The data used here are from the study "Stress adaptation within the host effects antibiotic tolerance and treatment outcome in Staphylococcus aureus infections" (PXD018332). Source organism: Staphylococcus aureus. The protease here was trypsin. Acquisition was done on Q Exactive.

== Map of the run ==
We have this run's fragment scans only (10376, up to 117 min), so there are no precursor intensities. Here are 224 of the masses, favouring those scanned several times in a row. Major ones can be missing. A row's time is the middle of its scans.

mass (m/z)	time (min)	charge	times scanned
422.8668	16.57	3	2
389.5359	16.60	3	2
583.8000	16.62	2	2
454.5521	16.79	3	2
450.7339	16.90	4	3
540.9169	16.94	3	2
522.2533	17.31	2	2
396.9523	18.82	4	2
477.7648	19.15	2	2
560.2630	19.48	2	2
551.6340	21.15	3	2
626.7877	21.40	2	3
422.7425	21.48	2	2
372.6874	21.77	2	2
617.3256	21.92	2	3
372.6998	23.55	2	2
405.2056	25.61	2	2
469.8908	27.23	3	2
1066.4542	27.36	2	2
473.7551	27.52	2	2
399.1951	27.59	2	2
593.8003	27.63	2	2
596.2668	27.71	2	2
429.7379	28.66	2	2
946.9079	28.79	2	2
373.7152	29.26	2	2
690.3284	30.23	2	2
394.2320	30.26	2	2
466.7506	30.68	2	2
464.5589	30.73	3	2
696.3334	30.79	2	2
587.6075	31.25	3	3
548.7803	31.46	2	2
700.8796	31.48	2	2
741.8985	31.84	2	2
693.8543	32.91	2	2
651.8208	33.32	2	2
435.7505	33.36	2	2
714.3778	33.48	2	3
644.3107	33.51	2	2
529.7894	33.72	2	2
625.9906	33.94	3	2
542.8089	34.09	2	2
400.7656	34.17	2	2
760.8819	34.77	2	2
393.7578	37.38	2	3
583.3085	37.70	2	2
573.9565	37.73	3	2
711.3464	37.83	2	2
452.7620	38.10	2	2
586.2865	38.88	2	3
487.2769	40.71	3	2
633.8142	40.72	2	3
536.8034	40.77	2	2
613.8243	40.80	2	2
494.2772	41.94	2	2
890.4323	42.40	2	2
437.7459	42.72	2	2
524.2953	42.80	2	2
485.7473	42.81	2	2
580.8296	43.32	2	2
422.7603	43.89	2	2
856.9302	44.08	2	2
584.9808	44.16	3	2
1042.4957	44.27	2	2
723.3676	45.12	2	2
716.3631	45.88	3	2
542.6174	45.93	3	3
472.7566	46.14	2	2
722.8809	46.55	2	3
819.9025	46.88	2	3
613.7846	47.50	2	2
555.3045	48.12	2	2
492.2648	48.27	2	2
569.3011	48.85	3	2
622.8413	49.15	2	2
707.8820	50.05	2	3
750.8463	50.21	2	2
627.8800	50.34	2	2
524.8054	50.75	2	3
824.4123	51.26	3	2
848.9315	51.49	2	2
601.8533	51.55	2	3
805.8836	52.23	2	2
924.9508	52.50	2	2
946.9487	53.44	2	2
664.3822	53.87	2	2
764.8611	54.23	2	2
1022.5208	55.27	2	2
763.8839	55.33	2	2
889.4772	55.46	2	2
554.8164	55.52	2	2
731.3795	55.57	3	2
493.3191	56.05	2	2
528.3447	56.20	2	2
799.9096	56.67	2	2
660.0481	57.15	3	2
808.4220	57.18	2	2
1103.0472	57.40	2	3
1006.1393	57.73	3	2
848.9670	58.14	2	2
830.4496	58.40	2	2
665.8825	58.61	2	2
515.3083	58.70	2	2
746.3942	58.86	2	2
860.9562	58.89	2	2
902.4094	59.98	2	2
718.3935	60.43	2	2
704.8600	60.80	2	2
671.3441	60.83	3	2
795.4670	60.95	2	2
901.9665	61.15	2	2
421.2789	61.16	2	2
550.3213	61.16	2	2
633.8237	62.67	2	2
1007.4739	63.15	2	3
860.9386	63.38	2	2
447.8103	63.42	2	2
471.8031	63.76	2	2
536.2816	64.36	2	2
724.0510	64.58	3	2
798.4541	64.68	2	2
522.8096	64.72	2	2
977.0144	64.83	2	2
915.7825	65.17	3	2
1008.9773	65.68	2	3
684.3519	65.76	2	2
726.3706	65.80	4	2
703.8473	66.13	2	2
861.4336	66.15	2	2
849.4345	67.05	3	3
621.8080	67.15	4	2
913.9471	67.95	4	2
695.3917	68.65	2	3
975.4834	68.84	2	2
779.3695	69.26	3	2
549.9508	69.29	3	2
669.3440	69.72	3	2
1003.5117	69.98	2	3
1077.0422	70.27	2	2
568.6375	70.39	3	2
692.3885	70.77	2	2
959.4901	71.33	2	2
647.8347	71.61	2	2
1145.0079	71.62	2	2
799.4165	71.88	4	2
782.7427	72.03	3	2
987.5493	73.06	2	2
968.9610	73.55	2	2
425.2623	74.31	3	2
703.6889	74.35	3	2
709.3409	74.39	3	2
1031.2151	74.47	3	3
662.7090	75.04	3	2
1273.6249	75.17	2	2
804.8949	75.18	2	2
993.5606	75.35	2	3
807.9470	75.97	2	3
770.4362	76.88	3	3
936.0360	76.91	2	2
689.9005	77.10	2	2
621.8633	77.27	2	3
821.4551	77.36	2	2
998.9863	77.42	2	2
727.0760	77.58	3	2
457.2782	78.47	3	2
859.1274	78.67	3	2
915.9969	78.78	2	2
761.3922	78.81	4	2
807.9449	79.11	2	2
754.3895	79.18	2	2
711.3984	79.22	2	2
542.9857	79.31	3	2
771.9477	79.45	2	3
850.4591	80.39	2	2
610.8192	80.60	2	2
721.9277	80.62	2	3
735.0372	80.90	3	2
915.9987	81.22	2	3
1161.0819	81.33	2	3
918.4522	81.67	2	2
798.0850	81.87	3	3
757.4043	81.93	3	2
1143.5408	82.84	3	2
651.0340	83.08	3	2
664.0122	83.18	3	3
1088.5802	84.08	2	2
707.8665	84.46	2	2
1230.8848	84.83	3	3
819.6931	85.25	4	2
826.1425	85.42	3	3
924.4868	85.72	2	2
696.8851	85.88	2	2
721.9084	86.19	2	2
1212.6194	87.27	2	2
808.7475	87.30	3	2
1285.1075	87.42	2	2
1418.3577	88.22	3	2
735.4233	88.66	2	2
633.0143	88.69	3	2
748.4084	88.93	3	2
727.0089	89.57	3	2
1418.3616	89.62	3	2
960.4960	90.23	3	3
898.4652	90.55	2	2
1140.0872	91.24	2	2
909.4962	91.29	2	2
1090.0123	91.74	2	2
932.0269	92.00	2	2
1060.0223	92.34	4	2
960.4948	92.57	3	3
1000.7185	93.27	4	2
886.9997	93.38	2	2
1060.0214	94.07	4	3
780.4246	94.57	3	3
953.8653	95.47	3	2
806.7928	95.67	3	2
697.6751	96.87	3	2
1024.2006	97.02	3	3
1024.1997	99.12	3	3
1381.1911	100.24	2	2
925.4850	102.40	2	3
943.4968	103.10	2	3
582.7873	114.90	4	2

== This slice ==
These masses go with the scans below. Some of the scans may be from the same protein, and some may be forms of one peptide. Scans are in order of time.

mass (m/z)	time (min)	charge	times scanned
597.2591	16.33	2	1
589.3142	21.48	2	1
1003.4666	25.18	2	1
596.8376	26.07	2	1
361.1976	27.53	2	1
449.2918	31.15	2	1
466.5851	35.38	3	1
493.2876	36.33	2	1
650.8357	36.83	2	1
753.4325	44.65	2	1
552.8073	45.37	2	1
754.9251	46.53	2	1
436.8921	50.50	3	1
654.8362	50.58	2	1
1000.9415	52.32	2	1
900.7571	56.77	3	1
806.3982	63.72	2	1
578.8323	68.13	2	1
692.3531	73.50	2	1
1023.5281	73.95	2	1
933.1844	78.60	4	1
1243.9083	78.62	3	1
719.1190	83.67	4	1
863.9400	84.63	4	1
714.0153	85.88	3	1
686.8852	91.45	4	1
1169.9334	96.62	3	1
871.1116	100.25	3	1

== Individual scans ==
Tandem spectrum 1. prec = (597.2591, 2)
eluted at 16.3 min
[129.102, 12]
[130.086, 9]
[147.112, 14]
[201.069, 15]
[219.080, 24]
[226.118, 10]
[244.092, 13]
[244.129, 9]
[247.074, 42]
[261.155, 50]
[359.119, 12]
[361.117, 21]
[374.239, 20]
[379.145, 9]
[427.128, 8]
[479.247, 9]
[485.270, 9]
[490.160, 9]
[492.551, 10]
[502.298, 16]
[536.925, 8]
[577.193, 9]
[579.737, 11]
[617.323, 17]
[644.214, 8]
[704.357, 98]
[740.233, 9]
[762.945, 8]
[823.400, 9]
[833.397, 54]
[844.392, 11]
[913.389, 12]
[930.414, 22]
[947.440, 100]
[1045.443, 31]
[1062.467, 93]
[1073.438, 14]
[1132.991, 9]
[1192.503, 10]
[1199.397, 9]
Candidates, best first:
1. MDNESDQINK (0.99)
Labelled peaks: y(1)-H2O (129.102); y(1)-NH3 (130.086); y(1) (147.112); a(2) (219.080); internal NE (244.092); y(2)-NH3 (244.129); b(2) (247.074); y(2) (261.155); internal DNE (359.119); b(3) (361.117); y(3) (374.239); y(4)-NH3 (485.270); b(4) (490.160); y(4) (502.298); b(5) (577.193); y(5) (617.323); y(6) (704.357); y(7) (833.397); y(8)-NH3 (930.414); y(8) (947.440); y(9)-NH3 (1045.443); y(9) (1062.467)

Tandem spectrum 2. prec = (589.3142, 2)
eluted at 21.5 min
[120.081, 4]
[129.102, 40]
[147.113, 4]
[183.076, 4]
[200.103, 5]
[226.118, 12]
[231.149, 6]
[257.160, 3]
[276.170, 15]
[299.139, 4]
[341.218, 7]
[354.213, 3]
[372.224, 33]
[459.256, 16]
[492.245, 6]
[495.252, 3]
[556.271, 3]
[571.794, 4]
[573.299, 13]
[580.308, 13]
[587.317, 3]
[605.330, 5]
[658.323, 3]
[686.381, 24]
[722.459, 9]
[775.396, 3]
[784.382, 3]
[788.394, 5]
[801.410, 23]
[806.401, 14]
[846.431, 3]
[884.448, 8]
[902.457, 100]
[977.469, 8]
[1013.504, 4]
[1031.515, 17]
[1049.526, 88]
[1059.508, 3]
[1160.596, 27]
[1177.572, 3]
Candidates, best first:
1. KFTDLNSPQK (0.99)
Labelled peaks: Imm-F (120.081); y(1)-H2O (129.102); y(1) (147.113); internal PQ (226.118); y(2)-H2O (257.160); b(2) (276.170); y(3)-H2O (354.213); y(3) (372.224); y(4) (459.256); b(4) (492.245); y(5)-NH3 (556.271); y(5) (573.299); p-H2O++ (580.308); b(5)-H2O (587.317); b(5) (605.330); y(6) (686.381); y(7)-NH3 (784.382); b(7)-H2O (788.394); y(7) (801.410); b(7) (806.401); y(8)-H2O (884.448); y(8) (902.457); b(9)-H2O (1013.504); b(9) (1031.515); y(9) (1049.526)

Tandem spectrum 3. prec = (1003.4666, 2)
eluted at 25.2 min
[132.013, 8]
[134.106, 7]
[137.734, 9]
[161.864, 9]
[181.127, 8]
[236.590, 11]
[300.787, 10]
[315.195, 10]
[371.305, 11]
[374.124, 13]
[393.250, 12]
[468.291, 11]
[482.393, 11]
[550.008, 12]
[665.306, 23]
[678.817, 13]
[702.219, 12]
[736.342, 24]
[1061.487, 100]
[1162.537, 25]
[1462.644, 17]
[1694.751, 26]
Candidates, best first:
1. NVVTMNNATPNNASQESSK (0.60)
Labelled peaks: y(6) (665.306); y(7) (736.342); y(10) (1061.487); y(11) (1162.537)

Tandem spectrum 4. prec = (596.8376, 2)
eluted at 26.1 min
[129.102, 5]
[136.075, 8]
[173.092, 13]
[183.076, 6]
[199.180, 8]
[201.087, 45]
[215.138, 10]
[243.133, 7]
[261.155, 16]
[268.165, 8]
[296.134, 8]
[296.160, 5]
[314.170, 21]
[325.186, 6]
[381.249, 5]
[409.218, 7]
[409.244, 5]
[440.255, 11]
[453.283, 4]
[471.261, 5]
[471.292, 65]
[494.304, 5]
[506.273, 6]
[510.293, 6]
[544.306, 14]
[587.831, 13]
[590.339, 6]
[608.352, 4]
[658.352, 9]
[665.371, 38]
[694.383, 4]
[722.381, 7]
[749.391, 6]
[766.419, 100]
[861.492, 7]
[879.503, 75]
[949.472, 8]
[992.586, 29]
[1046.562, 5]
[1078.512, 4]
Candidates, best first:
1. EAIITGHPINK (0.99)
Labelled peaks: y(1)-H2O (129.102); a(2) (173.092); b(2)-H2O (183.076); b(2) (201.087); internal IT (215.138); y(2) (261.155); internal TGH (296.134); b(3)-H2O (296.160); b(3) (314.170); internal PIN (325.186); internal ITGH (409.218); b(4)-H2O (409.244); y(8)++ (440.255); y(4)-H2O (453.283); y(4) (471.292); b(5)-H2O (510.293); p-H2O++ (587.831); y(5) (608.352); y(6) (665.371); a(7) (694.383); b(7) (722.381); y(7)-NH3 (749.391); y(7) (766.419); y(8)-H2O (861.492); y(8) (879.503); y(9) (992.586); b(10) (1046.562)

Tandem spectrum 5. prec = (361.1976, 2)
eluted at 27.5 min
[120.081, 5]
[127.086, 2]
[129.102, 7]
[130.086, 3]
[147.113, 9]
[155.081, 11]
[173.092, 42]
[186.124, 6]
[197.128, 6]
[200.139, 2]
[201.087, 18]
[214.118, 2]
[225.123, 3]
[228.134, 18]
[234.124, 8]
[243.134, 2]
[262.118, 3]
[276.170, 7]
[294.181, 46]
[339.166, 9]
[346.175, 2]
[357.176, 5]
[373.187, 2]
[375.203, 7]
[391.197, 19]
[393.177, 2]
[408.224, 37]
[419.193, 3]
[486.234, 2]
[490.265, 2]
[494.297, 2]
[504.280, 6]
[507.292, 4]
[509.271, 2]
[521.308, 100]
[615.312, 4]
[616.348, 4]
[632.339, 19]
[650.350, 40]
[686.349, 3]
Candidates, best first:
1. GLGEAFK (0.45)
Labelled peaks: Imm-F (120.081); y(1)-H2O (129.102); y(1)-NH3 (130.086); y(1) (147.113); a(3) (200.139); b(3) (228.134); y(2)-H2O (276.170); y(2) (294.181); b(4)-H2O (339.166); b(4) (357.176)

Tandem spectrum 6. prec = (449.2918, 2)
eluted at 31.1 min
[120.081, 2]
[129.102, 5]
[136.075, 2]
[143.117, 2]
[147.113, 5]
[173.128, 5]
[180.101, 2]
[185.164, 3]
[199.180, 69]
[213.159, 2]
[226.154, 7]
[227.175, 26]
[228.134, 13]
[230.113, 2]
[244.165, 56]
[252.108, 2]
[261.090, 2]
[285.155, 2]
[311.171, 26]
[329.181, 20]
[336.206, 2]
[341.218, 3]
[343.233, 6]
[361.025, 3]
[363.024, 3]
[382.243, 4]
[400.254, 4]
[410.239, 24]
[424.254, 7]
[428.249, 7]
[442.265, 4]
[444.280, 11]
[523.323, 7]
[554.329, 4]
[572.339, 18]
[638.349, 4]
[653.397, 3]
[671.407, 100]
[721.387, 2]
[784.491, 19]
Candidates, best first:
1. IIVQTVPK (0.99)
Labelled peaks: y(1)-H2O (129.102); y(1) (147.113); internal IV-CO (185.164); a(2) (199.180); internal IV (213.159); y(2)-H2O (226.154); b(2) (227.175); internal VQ (228.134); internal QT (230.113); y(2) (244.165); internal VQT-H2O (311.171); internal VQT (329.181); y(6)++ (336.206); internal IVQ (341.218); y(3) (343.233); internal VQTV (428.249); internal IVQT (442.265); y(4) (444.280); y(5)-H2O (554.329); y(5) (572.339); y(6)-H2O (653.397); y(6) (671.407); y(7) (784.491)

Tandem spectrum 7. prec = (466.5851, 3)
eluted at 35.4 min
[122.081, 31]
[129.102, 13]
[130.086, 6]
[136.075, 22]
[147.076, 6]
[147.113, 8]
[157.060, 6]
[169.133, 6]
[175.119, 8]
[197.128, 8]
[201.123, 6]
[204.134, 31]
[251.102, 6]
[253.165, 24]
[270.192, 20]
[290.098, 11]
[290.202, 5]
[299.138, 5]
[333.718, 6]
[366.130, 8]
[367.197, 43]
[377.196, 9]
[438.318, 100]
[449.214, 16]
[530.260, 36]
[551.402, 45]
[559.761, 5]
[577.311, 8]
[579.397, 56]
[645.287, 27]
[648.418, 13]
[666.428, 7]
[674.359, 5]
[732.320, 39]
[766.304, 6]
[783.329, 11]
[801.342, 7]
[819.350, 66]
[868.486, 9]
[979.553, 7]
Candidates, best first:
1. IRPVISSDYYGK (0.99)
Labelled peaks: y(1)-H2O (129.102); y(1)-NH3 (130.086); Imm-Y (136.075); y(1) (147.113); internal PV-CO (169.133); b(3)-H2O++ (175.119); internal PV (197.128); internal IS (201.123); y(2) (204.134); b(2)-NH3 (253.165); b(2) (270.192); internal SSD (290.098); b(5)++ (290.202); b(6)++ (333.718); internal SDY (366.130); y(3) (367.197); y(4) (530.260); a(5) (551.402); b(5) (579.397); y(5) (645.287); b(6)-H2O (648.418); b(6) (666.428); y(6) (732.320); y(7)-H2O (801.342); y(7) (819.350); b(8) (868.486)

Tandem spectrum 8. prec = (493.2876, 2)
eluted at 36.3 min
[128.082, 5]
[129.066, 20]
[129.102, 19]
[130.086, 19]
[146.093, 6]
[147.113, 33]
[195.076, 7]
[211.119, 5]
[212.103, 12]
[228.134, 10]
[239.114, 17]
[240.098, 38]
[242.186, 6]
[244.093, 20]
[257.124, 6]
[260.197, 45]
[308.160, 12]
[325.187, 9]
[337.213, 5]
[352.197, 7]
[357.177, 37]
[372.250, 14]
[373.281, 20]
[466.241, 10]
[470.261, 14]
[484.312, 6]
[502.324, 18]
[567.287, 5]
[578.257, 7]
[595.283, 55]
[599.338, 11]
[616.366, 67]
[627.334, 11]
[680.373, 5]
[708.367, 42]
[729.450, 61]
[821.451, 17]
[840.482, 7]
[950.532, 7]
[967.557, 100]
Candidates, best first:
1. QQINEILK (0.99)
Labelled peaks: y(1)-H2O (129.102); y(1)-NH3 (130.086); y(1) (147.113); internal IN (228.134); b(2)-H2O (239.114); b(2)-NH3 (240.098); y(2)-H2O (242.186); internal NE (244.093); b(2) (257.124); y(2) (260.197); b(3)-H2O (352.197); internal INE (357.177); y(3) (373.281); b(4)-H2O (466.241); internal INEI (470.261); y(4)-H2O (484.312); y(4) (502.324); b(5)-H2O (595.283); y(5)-NH3 (599.338); y(5) (616.366); b(6)-H2O (708.367); y(6) (729.450); b(7)-H2O (821.451); y(7)-NH3 (840.482)

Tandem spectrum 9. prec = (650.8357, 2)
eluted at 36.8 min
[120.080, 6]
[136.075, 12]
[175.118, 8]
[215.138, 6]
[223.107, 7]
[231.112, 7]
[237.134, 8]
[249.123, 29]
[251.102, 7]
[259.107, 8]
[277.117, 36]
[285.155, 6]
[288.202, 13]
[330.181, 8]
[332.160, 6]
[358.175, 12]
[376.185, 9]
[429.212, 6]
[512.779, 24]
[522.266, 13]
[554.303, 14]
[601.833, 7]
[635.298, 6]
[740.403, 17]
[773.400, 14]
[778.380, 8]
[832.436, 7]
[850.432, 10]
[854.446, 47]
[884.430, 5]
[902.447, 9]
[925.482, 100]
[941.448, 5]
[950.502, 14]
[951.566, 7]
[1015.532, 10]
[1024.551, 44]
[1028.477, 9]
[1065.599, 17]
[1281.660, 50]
Candidates, best first:
1. EFVANVSHELR (0.99)
Labelled peaks: Imm-F (120.080); y(1) (175.118); a(2) (249.123); b(2)-H2O (259.107); b(2) (277.117); internal VAN (285.155); y(2) (288.202); b(3)-H2O (358.175); b(3) (376.185); b(4)-H2O (429.212); y(9)++ (512.779); y(4) (554.303); y(6) (740.403); y(7) (854.446); b(8) (884.430); y(8) (925.482); y(9) (1024.551)

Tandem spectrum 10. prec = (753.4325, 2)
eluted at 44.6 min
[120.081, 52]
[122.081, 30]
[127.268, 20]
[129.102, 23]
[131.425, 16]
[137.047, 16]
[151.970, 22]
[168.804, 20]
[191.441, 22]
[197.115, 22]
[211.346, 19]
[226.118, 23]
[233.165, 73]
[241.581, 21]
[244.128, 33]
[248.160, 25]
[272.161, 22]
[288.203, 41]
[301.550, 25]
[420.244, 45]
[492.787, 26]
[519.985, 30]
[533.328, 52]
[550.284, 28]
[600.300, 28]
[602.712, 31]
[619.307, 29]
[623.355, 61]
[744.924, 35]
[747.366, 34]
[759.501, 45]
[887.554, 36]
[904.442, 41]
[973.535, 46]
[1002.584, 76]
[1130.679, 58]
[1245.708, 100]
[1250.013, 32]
Candidates, best first:
1. FIDKDQIIIATTK (0.99)
Labelled peaks: Imm-F (120.081); y(1)-H2O (129.102); a(2) (233.165); internal DK (244.128); y(2) (248.160); y(4) (420.244); y(9)-H2O++ (492.787); y(5) (533.328); b(5) (619.307); y(11)++ (623.355); p-NH3++ (744.924); b(6) (747.366); y(7) (759.501); y(8) (887.554); b(8) (973.535); y(9) (1002.584); y(10) (1130.679); y(11) (1245.708)

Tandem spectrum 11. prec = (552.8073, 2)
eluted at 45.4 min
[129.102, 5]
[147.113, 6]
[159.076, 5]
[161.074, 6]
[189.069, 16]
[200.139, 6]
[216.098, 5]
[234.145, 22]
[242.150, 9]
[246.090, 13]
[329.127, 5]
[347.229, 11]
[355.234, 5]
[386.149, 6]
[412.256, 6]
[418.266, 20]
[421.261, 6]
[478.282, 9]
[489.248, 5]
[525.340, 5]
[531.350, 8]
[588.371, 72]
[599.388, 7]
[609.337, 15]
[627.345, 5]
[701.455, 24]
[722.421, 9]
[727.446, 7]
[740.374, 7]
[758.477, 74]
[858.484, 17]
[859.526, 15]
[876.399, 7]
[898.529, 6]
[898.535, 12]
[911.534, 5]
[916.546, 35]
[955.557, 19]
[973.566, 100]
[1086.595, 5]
Candidates, best first:
1. MGGTGLGLAISK (0.99)
Labelled peaks: y(1)-H2O (129.102); y(1) (147.113); internal GT (159.076); a(2) (161.074); b(2) (189.069); internal GGT (216.098); y(2) (234.145); internal GLA (242.150); b(3) (246.090); b(4)-H2O (329.127); y(3) (347.229); internal LGLA (355.234); b(5)-H2O (386.149); y(4) (418.266); y(9)-H2O++ (421.261); y(11)-H2O++ (478.282); y(5) (531.350); y(6) (588.371); y(7) (701.455); b(9)-H2O (740.374); y(8) (758.477); y(9) (859.526); y(10)-H2O (898.535); y(10) (916.546); y(11)-H2O (955.557); y(11) (973.566)

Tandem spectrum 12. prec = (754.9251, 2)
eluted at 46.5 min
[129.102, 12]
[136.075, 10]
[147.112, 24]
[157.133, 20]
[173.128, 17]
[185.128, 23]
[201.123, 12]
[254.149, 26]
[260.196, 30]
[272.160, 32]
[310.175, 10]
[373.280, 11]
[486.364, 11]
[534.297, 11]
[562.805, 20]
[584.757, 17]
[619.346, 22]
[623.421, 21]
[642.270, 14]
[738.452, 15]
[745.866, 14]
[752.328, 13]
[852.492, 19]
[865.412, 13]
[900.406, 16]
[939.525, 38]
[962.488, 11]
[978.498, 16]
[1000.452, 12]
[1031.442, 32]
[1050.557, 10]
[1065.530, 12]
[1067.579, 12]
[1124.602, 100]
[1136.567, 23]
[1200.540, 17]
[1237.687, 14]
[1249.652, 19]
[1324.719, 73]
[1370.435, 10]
Candidates, best first:
1. ALSLGQSNDHLILK (0.99)
Labelled peaks: y(1)-H2O (129.102); y(1) (147.112); a(2) (157.133); internal LS-CO (173.128); b(2) (185.128); internal LS (201.123); b(3)-H2O (254.149); y(2) (260.196); b(3) (272.160); y(3) (373.280); y(4) (486.364); y(9)++ (534.297); y(10)++ (562.805); y(11)++ (619.346); y(5) (623.421); y(6) (738.452); y(7) (852.492); y(8) (939.525); y(9)-NH3 (1050.557); y(9) (1067.579); y(10) (1124.602); b(11) (1136.567); y(11) (1237.687); b(12) (1249.652); y(12) (1324.719)

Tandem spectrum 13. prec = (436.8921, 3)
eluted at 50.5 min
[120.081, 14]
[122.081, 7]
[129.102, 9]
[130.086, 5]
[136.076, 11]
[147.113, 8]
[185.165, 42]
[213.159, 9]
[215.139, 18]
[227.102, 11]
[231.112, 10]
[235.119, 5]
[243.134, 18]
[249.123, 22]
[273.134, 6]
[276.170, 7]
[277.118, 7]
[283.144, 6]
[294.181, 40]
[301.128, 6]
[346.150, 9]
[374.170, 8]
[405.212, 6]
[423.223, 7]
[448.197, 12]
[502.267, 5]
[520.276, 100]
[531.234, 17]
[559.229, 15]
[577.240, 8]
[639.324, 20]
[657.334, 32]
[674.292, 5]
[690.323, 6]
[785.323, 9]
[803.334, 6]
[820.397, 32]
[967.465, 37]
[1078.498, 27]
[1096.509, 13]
Candidates, best first:
1. VLEFYHPEFK (0.99)
Labelled peaks: Imm-F (120.081); y(1)-H2O (129.102); y(1)-NH3 (130.086); Imm-Y (136.076); y(1) (147.113); a(2) (185.165); b(2) (213.159); internal LE-CO (215.139); internal PE (227.102); internal HP (235.119); internal LE (243.134); internal EF-CO (249.123); internal YH-CO (273.134); y(2)-H2O (276.170); internal EF (277.118); y(2) (294.181); internal YH (301.128); internal PEF (374.170); y(3)-H2O (405.212); y(3) (423.223); internal FYH (448.197); y(4)-H2O (502.267); y(4) (520.276); internal EFYH (577.240); y(5)-H2O (639.324); y(5) (657.334); y(6) (820.397); y(7) (967.465); y(8)-H2O (1078.498); y(8) (1096.509)

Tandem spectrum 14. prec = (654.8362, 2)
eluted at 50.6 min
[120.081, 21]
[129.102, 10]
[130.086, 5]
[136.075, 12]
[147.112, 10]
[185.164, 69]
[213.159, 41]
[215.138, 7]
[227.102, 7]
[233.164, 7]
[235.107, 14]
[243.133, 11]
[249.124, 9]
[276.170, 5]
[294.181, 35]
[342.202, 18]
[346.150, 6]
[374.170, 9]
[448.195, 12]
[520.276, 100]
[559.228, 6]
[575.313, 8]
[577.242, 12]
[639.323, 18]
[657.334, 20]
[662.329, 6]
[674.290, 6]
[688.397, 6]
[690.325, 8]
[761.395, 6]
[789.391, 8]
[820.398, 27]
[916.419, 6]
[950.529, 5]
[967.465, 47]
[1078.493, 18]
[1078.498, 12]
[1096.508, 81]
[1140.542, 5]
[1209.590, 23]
Same neutral mass as scan 13, in a different charge state and at about the same time. The peaks in common include scan 13's b(2), y(1), y(2), y(4), y(5), y(6), y(7) and y(8).
Candidates, best first:
1. VLEFYHPEFK (0.99)
Labelled peaks: Imm-F (120.081); y(1)-H2O (129.102); y(1)-NH3 (130.086); Imm-Y (136.075); y(1) (147.112); a(2) (185.164); b(2) (213.159); internal LE-CO (215.138); internal PE (227.102); internal LE (243.133); y(2)-H2O (276.170); y(2) (294.181); b(3) (342.202); internal PEF (374.170); internal FYH (448.195); y(4) (520.276); internal EFYH (577.242); y(5)-H2O (639.323); y(5) (657.334); a(6) (761.395); b(6) (789.391); y(6) (820.398); y(7) (967.465); y(8)-H2O (1078.498); y(8) (1096.508); y(9) (1209.590)

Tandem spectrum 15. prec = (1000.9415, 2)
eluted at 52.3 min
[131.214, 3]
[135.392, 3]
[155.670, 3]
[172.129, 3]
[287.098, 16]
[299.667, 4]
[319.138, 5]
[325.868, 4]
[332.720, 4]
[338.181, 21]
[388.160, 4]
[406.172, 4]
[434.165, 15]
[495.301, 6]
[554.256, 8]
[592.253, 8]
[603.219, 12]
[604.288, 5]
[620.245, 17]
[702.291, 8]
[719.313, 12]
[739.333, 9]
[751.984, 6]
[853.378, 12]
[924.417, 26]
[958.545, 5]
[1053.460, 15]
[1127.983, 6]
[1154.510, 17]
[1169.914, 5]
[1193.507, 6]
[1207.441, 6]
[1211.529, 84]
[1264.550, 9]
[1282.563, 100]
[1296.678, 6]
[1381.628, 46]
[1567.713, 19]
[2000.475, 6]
Candidates, best first:
1. DNGFWVAGTEANNATDYR (0.99)
Labelled peaks: b(3) (287.098); internal NGF (319.138); y(2) (338.181); a(4) (406.172); b(4) (434.165); y(4) (554.256); a(5) (592.253); b(5)-NH3 (603.219); b(5) (620.245); b(6)-NH3 (702.291); b(6) (719.313); y(6) (739.333); y(7) (853.378); y(8) (924.417); y(9) (1053.460); y(10) (1154.510); y(11)-H2O (1193.507); y(11) (1211.529); y(12)-H2O (1264.550); y(12) (1282.563); y(13) (1381.628); y(14) (1567.713)

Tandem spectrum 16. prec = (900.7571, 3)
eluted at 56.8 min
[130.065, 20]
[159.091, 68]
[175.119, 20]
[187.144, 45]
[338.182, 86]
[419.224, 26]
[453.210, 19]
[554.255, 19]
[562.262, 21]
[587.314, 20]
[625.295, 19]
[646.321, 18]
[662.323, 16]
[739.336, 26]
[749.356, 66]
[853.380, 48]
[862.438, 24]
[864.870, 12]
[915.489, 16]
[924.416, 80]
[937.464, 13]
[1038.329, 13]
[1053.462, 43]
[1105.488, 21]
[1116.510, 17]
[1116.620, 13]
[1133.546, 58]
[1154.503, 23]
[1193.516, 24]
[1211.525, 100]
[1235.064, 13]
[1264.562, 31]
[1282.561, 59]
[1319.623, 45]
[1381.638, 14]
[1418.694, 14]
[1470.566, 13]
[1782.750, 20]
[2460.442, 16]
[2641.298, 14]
Compared with scan 15, the neutral mass is about 699.38 Da heavier. Recurring here: that scan's y(6), y(7), y(8), y(9), y(10), y(11), y(12) and y(13). Moved by the same mass: that scan's b(4) to 1133.546 (b(10) here), b(5) to 1319.623 (b(11) here), b(6) to 1418.694 (b(12) here).
Candidates, best first:
1. TIDELKDNGFWVAGTEANNATDYR (0.99)
Labelled peaks: Imm-W (159.091); y(1) (175.119); a(2) (187.144); y(2) (338.182); y(3) (453.210); y(4) (554.255); y(5) (625.295); y(6) (739.336); y(7) (853.380); y(8) (924.416); y(9) (1053.462); b(10)-NH3 (1116.510); b(10) (1133.546); y(10) (1154.503); y(11)-H2O (1193.516); y(11) (1211.525); y(22)-NH3++ (1235.064); y(12)-H2O (1264.562); y(12) (1282.561); b(11) (1319.623); y(13) (1381.638); b(12) (1418.694)

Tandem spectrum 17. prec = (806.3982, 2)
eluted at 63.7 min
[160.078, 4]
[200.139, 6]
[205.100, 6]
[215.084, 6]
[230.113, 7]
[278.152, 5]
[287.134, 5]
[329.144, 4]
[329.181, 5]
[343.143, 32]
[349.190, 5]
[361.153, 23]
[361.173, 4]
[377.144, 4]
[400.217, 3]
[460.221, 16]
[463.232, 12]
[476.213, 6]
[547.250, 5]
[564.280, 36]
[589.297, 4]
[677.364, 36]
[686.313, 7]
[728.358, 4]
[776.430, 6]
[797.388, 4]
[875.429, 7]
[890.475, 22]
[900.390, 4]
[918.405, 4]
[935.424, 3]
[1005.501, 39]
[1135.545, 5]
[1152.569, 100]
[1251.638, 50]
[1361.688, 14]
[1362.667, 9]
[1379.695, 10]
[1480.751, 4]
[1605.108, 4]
Candidates, best first:
1. MTQVFDNVITNAMK (0.99)
Labelled peaks: a(2) (205.100); b(2)-H2O (215.084); internal TQ (230.113); y(2) (278.152); internal TNA (287.134); internal DNV (329.144); internal TQV (329.181); b(3)-H2O (343.143); y(3) (349.190); b(3) (361.153); internal FDN (377.144); internal ITNA (400.217); b(4) (460.221); y(4) (463.232); internal VFDN (476.213); y(5)-NH3 (547.250); y(5) (564.280); y(6) (677.364); y(7) (776.430); p-H2O++ (797.388); y(8) (890.475); b(8)-NH3 (918.405); b(8) (935.424); y(9) (1005.501); y(10)-NH3 (1135.545); y(10) (1152.569); y(11) (1251.638); y(12)-H2O (1361.688); y(12)-NH3 (1362.667); y(12) (1379.695); y(13) (1480.751)

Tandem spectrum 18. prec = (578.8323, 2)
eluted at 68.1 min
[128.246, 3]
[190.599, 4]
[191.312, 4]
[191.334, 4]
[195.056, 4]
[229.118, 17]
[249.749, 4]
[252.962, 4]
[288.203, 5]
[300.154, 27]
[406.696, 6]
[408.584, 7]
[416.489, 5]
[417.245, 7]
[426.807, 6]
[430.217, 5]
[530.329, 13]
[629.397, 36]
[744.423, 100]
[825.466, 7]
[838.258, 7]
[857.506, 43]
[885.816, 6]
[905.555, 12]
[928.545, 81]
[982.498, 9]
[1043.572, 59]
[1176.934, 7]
Candidates, best first:
1. IDAIDVLELR (0.99)
Labelled peaks: b(2) (229.118); y(2) (288.203); b(3) (300.154); y(3) (417.245); y(4) (530.329); y(5) (629.397); y(6) (744.423); y(7) (857.506); y(8) (928.545); y(9) (1043.572)

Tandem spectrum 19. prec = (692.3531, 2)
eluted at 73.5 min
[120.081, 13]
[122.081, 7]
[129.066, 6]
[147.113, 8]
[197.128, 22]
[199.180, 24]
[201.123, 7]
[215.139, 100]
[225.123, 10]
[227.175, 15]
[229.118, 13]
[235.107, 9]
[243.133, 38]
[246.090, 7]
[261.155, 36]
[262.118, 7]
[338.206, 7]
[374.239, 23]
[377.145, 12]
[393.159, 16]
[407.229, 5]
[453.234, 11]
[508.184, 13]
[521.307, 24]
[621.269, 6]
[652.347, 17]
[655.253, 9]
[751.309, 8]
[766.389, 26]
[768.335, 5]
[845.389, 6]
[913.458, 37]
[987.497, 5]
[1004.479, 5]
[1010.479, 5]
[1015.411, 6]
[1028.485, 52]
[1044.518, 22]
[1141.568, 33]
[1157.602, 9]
Candidates, best first:
1. EIIDFNMFINK (0.99)
Labelled peaks: Imm-F (120.081); y(1) (147.113); internal II-CO (199.180); internal ID-CO (201.123); a(2) (215.139); b(2)-H2O (225.123); internal II (227.175); internal ID (229.118); b(2) (243.133); internal NM (246.090); y(2) (261.155); internal FN (262.118); b(3)-H2O (338.206); y(3) (374.239); internal DFN (377.145); internal FNM (393.159); b(4)-H2O (453.234); internal DFNM (508.184); y(4) (521.307); y(5) (652.347); y(6) (766.389); b(7)-H2O (845.389); y(7) (913.458); y(8) (1028.485); y(9) (1141.568)

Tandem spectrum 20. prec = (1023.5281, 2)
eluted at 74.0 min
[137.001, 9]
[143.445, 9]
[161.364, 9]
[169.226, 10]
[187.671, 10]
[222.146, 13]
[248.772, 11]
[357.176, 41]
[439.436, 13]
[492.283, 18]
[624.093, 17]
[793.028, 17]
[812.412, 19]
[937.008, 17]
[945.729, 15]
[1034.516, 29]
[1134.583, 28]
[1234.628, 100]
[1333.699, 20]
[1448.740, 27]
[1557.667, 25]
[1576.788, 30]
Candidates, best first:
1. IDQIENVTVDQVAEMITK (0.90)
Labelled peaks: b(3) (357.176); y(4) (492.283); b(7) (812.412); y(9) (1034.516); y(11) (1234.628); y(12) (1333.699); y(14) (1576.788)

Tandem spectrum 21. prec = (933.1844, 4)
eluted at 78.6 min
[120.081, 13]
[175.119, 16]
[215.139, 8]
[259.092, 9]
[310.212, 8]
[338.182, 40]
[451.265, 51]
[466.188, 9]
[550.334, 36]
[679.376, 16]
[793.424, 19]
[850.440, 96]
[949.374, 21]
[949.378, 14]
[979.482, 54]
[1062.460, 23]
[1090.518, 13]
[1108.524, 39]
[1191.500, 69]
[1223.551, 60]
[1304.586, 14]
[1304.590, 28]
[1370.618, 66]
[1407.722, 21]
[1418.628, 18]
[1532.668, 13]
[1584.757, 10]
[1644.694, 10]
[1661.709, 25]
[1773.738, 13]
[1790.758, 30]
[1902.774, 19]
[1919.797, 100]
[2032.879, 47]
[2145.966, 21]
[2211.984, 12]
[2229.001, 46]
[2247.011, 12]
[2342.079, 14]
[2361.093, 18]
Candidates, best first:
1. TEHNHDSQLEINNEEELLTLFDEEGNEVLYR (0.99)
Labelled peaks: Imm-F (120.081); y(1) (175.119); internal LT (215.139); internal EE (259.092); y(2) (338.182); y(3) (451.265); b(8)-H2O++ (466.188); y(4) (550.334); y(5) (679.376); y(6) (793.424); y(7) (850.440); b(8) (949.378); y(8) (979.482); b(9) (1062.460); y(9)-H2O (1090.518); y(9) (1108.524); b(10) (1191.500); y(10) (1223.551); b(11) (1304.586); y(11) (1370.618); b(12) (1418.628); b(13) (1532.668); y(13) (1584.757); b(14)-NH3 (1644.694); b(14) (1661.709); b(15)-NH3 (1773.738); b(15) (1790.758); b(16)-NH3 (1902.774); b(16) (1919.797); b(17) (2032.879); b(18) (2145.966); b(19)-H2O (2229.001); b(19) (2247.011); b(20)-H2O (2342.079)

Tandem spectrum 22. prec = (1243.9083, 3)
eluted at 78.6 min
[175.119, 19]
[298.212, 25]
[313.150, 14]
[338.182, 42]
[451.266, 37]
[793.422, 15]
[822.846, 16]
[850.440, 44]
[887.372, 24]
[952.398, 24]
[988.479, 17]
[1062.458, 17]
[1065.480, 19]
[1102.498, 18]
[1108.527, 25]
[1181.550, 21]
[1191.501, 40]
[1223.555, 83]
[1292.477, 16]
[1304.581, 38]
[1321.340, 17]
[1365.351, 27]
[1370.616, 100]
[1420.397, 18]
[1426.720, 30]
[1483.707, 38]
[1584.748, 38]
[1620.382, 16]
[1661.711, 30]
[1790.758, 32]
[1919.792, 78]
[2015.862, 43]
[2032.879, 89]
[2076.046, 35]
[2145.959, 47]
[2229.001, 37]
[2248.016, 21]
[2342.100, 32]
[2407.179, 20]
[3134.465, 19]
Same neutral mass as scan 21, at another charge and at about the same time. Shared peaks include that scan's y(2), y(3), y(6), y(7), y(9), y(10), y(11) and y(13).
Candidates, best first:
1. TEHNHDSQLEINNEEELLTLFDEEGNEVLYR (0.99)
Labelled peaks: y(1) (175.119); y(2) (338.182); y(3) (451.266); y(6) (793.422); b(14)-NH3++ (822.846); y(7) (850.440); b(15)-NH3++ (887.372); b(9) (1062.458); y(9) (1108.527); b(10) (1191.501); y(10) (1223.555); b(11) (1304.581); y(11) (1370.616); y(12) (1483.707); y(13) (1584.748); b(14) (1661.711); b(15) (1790.758); b(16) (1919.792); b(17)-NH3 (2015.862); b(17) (2032.879); b(18) (2145.959); b(19)-H2O (2229.001); b(20)-H2O (2342.100)

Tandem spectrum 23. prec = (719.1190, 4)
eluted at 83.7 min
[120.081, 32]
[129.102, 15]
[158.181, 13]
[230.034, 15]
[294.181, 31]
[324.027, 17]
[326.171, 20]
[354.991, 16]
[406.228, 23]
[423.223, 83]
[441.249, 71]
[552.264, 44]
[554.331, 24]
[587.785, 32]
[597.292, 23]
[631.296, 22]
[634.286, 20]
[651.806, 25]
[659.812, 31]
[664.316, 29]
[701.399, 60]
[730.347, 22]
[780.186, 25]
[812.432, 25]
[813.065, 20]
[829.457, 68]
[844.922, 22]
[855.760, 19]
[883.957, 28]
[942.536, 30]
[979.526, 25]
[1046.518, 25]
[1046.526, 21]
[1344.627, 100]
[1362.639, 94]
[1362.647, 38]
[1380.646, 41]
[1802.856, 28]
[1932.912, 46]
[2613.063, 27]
Candidates, best first:
1. EVVISHHNFESTPPLDELQFIFFK (0.90)
Labelled peaks: Imm-F (120.081); y(1)-H2O (129.102); y(2) (294.181); internal PLD (326.171); internal PPLD (423.223); y(3) (441.249); internal PPLDE (552.264); y(4) (554.331); b(10)-H2O++ (587.785); b(11)-H2O++ (631.296); y(5) (701.399); b(13)-H2O++ (730.347); y(6)-NH3 (812.432); y(6) (829.457); y(7) (942.536); b(12)-H2O (1362.647); b(12) (1380.646); b(16) (1802.856)

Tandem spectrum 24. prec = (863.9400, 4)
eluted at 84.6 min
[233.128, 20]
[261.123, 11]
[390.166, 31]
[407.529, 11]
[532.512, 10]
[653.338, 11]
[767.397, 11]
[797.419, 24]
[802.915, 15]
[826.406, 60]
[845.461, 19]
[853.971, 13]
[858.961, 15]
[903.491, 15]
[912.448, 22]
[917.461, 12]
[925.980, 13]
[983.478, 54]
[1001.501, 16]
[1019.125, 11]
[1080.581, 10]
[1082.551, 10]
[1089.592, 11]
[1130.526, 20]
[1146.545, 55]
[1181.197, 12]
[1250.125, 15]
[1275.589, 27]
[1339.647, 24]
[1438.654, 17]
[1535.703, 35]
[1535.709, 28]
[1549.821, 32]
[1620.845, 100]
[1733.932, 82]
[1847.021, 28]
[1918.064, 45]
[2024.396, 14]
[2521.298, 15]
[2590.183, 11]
Candidates, best first:
1. SKLDFLANAPHQGVAALIAPYEYADFDQFLK (0.90)
Labelled peaks: internal PY-CO (233.128); internal PY (261.123); internal PYE (390.166); b(12)-NH3++ (653.338); y(6) (797.419); b(17)-NH3++ (858.961); y(7) (912.448); y(8) (983.478); b(21)-H2O++ (1080.581); b(21)++ (1089.592); y(9) (1146.545); y(10) (1275.589); y(11) (1438.654); y(12) (1535.703); b(15) (1549.821); b(16) (1620.845); b(17) (1733.932); b(18) (1847.021); b(19) (1918.064)

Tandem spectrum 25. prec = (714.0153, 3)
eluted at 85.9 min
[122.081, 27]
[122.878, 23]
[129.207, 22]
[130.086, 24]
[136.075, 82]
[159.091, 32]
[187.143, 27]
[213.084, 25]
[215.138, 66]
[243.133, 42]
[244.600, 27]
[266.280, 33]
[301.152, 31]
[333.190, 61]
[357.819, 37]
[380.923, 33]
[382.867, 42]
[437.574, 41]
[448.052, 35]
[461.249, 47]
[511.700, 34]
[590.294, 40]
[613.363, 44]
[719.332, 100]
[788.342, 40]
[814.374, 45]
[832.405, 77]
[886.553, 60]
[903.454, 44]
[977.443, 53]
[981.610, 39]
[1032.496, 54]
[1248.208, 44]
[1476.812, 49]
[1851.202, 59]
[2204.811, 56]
Candidates, best first:
1. TPLTSMNSYIEALEEGAWK (0.90)
Labelled peaks: y(1)-NH3 (130.086); Imm-Y (136.075); Imm-W (159.091); internal LT-CO (187.143); internal LT (215.138); internal IE (243.133); y(2) (333.190); y(4) (461.249); y(5) (590.294); y(6) (719.332); b(8)-H2O (814.374); y(8) (903.454); b(9)-H2O (977.443); y(9) (1032.496)

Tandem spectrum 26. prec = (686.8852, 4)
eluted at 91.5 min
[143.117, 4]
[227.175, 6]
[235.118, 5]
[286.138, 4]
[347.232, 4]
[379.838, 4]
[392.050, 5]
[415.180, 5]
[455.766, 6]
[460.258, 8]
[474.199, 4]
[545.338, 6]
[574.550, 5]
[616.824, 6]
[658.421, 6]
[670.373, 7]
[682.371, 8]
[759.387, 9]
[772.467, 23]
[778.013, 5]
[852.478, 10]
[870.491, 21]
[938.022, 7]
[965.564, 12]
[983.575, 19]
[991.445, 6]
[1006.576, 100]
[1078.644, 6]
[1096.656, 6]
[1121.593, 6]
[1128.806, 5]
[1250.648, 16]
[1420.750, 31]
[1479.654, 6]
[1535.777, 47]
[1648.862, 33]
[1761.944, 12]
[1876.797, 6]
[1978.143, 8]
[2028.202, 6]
Candidates, best first:
1. EKEGLLTVLILDGLEDPHNLGSILR (0.99)
Labelled peaks: internal LL (227.175); internal PH (235.118); internal LDG (286.138); internal DGLE (415.180); y(5) (545.338); y(11)-H2O++ (616.824); y(6) (658.421); b(6) (670.373); y(12)++ (682.371); y(14)-H2O++ (759.387); y(7) (772.467); b(8)-H2O (852.478); b(8) (870.491); y(17)++ (938.022); b(9)-H2O (965.564); b(9) (983.575); y(9) (1006.576); b(10)-H2O (1078.644); b(10) (1096.656); y(10) (1121.593); y(11) (1250.648); y(13) (1420.750); y(14) (1535.777); y(15) (1648.862); y(16) (1761.944)

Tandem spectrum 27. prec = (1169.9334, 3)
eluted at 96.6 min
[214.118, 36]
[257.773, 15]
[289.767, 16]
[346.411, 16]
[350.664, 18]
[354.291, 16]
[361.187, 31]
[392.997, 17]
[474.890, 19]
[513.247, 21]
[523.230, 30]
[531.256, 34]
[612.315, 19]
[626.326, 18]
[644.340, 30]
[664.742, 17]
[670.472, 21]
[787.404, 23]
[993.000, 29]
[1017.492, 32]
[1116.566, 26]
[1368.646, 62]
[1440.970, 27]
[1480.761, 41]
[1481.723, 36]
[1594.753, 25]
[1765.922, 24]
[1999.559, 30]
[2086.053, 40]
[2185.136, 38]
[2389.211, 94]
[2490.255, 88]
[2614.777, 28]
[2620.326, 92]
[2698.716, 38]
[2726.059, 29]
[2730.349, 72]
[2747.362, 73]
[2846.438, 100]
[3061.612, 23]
Candidates, best first:
1. VNFSTIVQETGFVTGYIAVLHDVTEQQQVER (0.90)
Labelled peaks: b(2) (214.118); b(3) (361.187); b(5)-H2O (531.256); b(6)-H2O (644.340); y(6) (787.404); y(17)++ (993.000); y(8) (1017.492); y(9) (1116.566); y(11) (1368.646); y(12) (1481.723); y(18) (2086.053); y(19) (2185.136); y(21) (2389.211); y(22) (2490.255); y(24)-NH3 (2730.349); y(24) (2747.362); y(25) (2846.438)

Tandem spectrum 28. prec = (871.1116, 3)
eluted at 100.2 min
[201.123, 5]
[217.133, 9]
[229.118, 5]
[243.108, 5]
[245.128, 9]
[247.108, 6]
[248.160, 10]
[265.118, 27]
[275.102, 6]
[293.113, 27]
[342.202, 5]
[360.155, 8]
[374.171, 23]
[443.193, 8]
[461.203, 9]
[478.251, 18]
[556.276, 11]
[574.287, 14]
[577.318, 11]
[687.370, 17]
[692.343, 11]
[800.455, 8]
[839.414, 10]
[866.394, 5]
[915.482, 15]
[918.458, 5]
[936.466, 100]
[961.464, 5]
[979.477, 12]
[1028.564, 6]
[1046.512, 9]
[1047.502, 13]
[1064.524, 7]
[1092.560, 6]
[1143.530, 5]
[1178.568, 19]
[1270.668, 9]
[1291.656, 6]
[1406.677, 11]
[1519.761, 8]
Candidates, best first:
1. EYLPFESLILDLNQPFDVTETK (0.99)
Labelled peaks: internal SL (201.123); internal PF-CO (217.133); internal LD (229.118); internal NQ (243.108); internal PF (245.128); y(2) (248.160); a(2) (265.118); b(2)-H2O (275.102); b(2) (293.113); internal ILD (342.202); internal PFD (360.155); internal PFE (374.171); internal PFES (461.203); y(4) (478.251); internal PFESL (574.287); y(5) (577.318); internal PFESLI (687.370); y(6) (692.343); y(7) (839.414); b(7) (866.394); y(8)-H2O (918.458); y(8) (936.466); b(8)-H2O (961.464); b(8) (979.477); y(9)-H2O (1046.512); y(9)-NH3 (1047.502); y(9) (1064.524); b(9) (1092.560); y(10) (1178.568); y(11) (1291.656); y(12) (1406.677); y(13) (1519.761)

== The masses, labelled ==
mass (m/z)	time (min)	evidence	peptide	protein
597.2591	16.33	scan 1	MDNESDQINK	walK
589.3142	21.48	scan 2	KFTDLNSPQK	rpsL
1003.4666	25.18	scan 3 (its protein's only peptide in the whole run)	NVVTMNNATPNNASQESSK (uncertain)	sepF, if the peptide is right (rests on one peptide)
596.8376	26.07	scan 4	EAIITGHPINK	SAV0531
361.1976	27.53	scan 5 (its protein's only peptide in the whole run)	GLGEAFK (only a guess)	yqbO, if the peptide is right (rests on one peptide)
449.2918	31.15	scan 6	IIVQTVPK	SAV0531
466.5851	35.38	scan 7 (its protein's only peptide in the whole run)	IRPVISSDYYGK	rpoZ (rests on one peptide)
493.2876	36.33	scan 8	QQINEILK	SAV0531
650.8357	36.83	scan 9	EFVANVSHELR	walK
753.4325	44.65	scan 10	FIDKDQIIIATTK	walK
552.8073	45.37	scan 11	MGGTGLGLAISK	walK
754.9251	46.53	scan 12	ALSLGQSNDHLILK	walK
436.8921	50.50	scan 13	VLEFYHPEFK	SAV1615
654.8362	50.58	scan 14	VLEFYHPEFK	SAV1615
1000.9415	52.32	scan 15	DNGFWVAGTEANNATDYR	SAV0531
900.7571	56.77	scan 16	TIDELKDNGFWVAGTEANNATDYR	SAV0531
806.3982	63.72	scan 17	MTQVFDNVITNAMK	walK
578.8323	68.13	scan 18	IDAIDVLELR	aroD
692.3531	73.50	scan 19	EIIDFNMFINK	walK
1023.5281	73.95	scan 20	IDQIENVTVDQVAEMITK	aroD
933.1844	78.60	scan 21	TEHNHDSQLEINNEEELLTLFDEEGNEVLYR	SAV1615
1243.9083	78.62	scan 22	TEHNHDSQLEINNEEELLTLFDEEGNEVLYR	SAV1615
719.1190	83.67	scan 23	EVVISHHNFESTPPLDELQFIFFK	aroD
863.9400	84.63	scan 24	SKLDFLANAPHQGVAALIAPYEYADFDQFLK	SAV0531
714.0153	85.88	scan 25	TPLTSMNSYIEALEEGAWK	walK
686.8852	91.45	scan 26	EKEGLLTVLILDGLEDPHNLGSILR	a variant or close relative of SAV0531
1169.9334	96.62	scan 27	VNFSTIVQETGFVTGYIAVLHDVTEQQQVER	walK
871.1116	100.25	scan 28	EYLPFESLILDLNQPFDVTETK	rpsI

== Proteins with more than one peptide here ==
- Scans 1, 9, 10, 11, 12, 17, 19, 25 and 27: 9 peptides of Sensor protein kinase WalK (walK, Q7A305). These scans cover residues 94-106, 125-138, 344-374, 378-407, 439-459, 491-504 and 559-570 of its 608 residues.
- Scans 4, 6, 8, 15, 16, 24 and 26: 7 peptides of Putative TrmH family tRNA/rRNA methyltransferase (SAV0531, Q99W72) or of its close relatives.
- Scans 13, 14, 21 and 22: 2 peptides of UPF0473 protein SAV1615 (SAV1615, Q99TN4). These scans cover residues 2-32 and 34-43 of its 102 residues.
- Scans 18, 20 and 23: 3 peptides of 3-dehydroquinate dehydratase (aroD, P63586). These scans cover residues 28-55 and 127-150 of its 238 residues.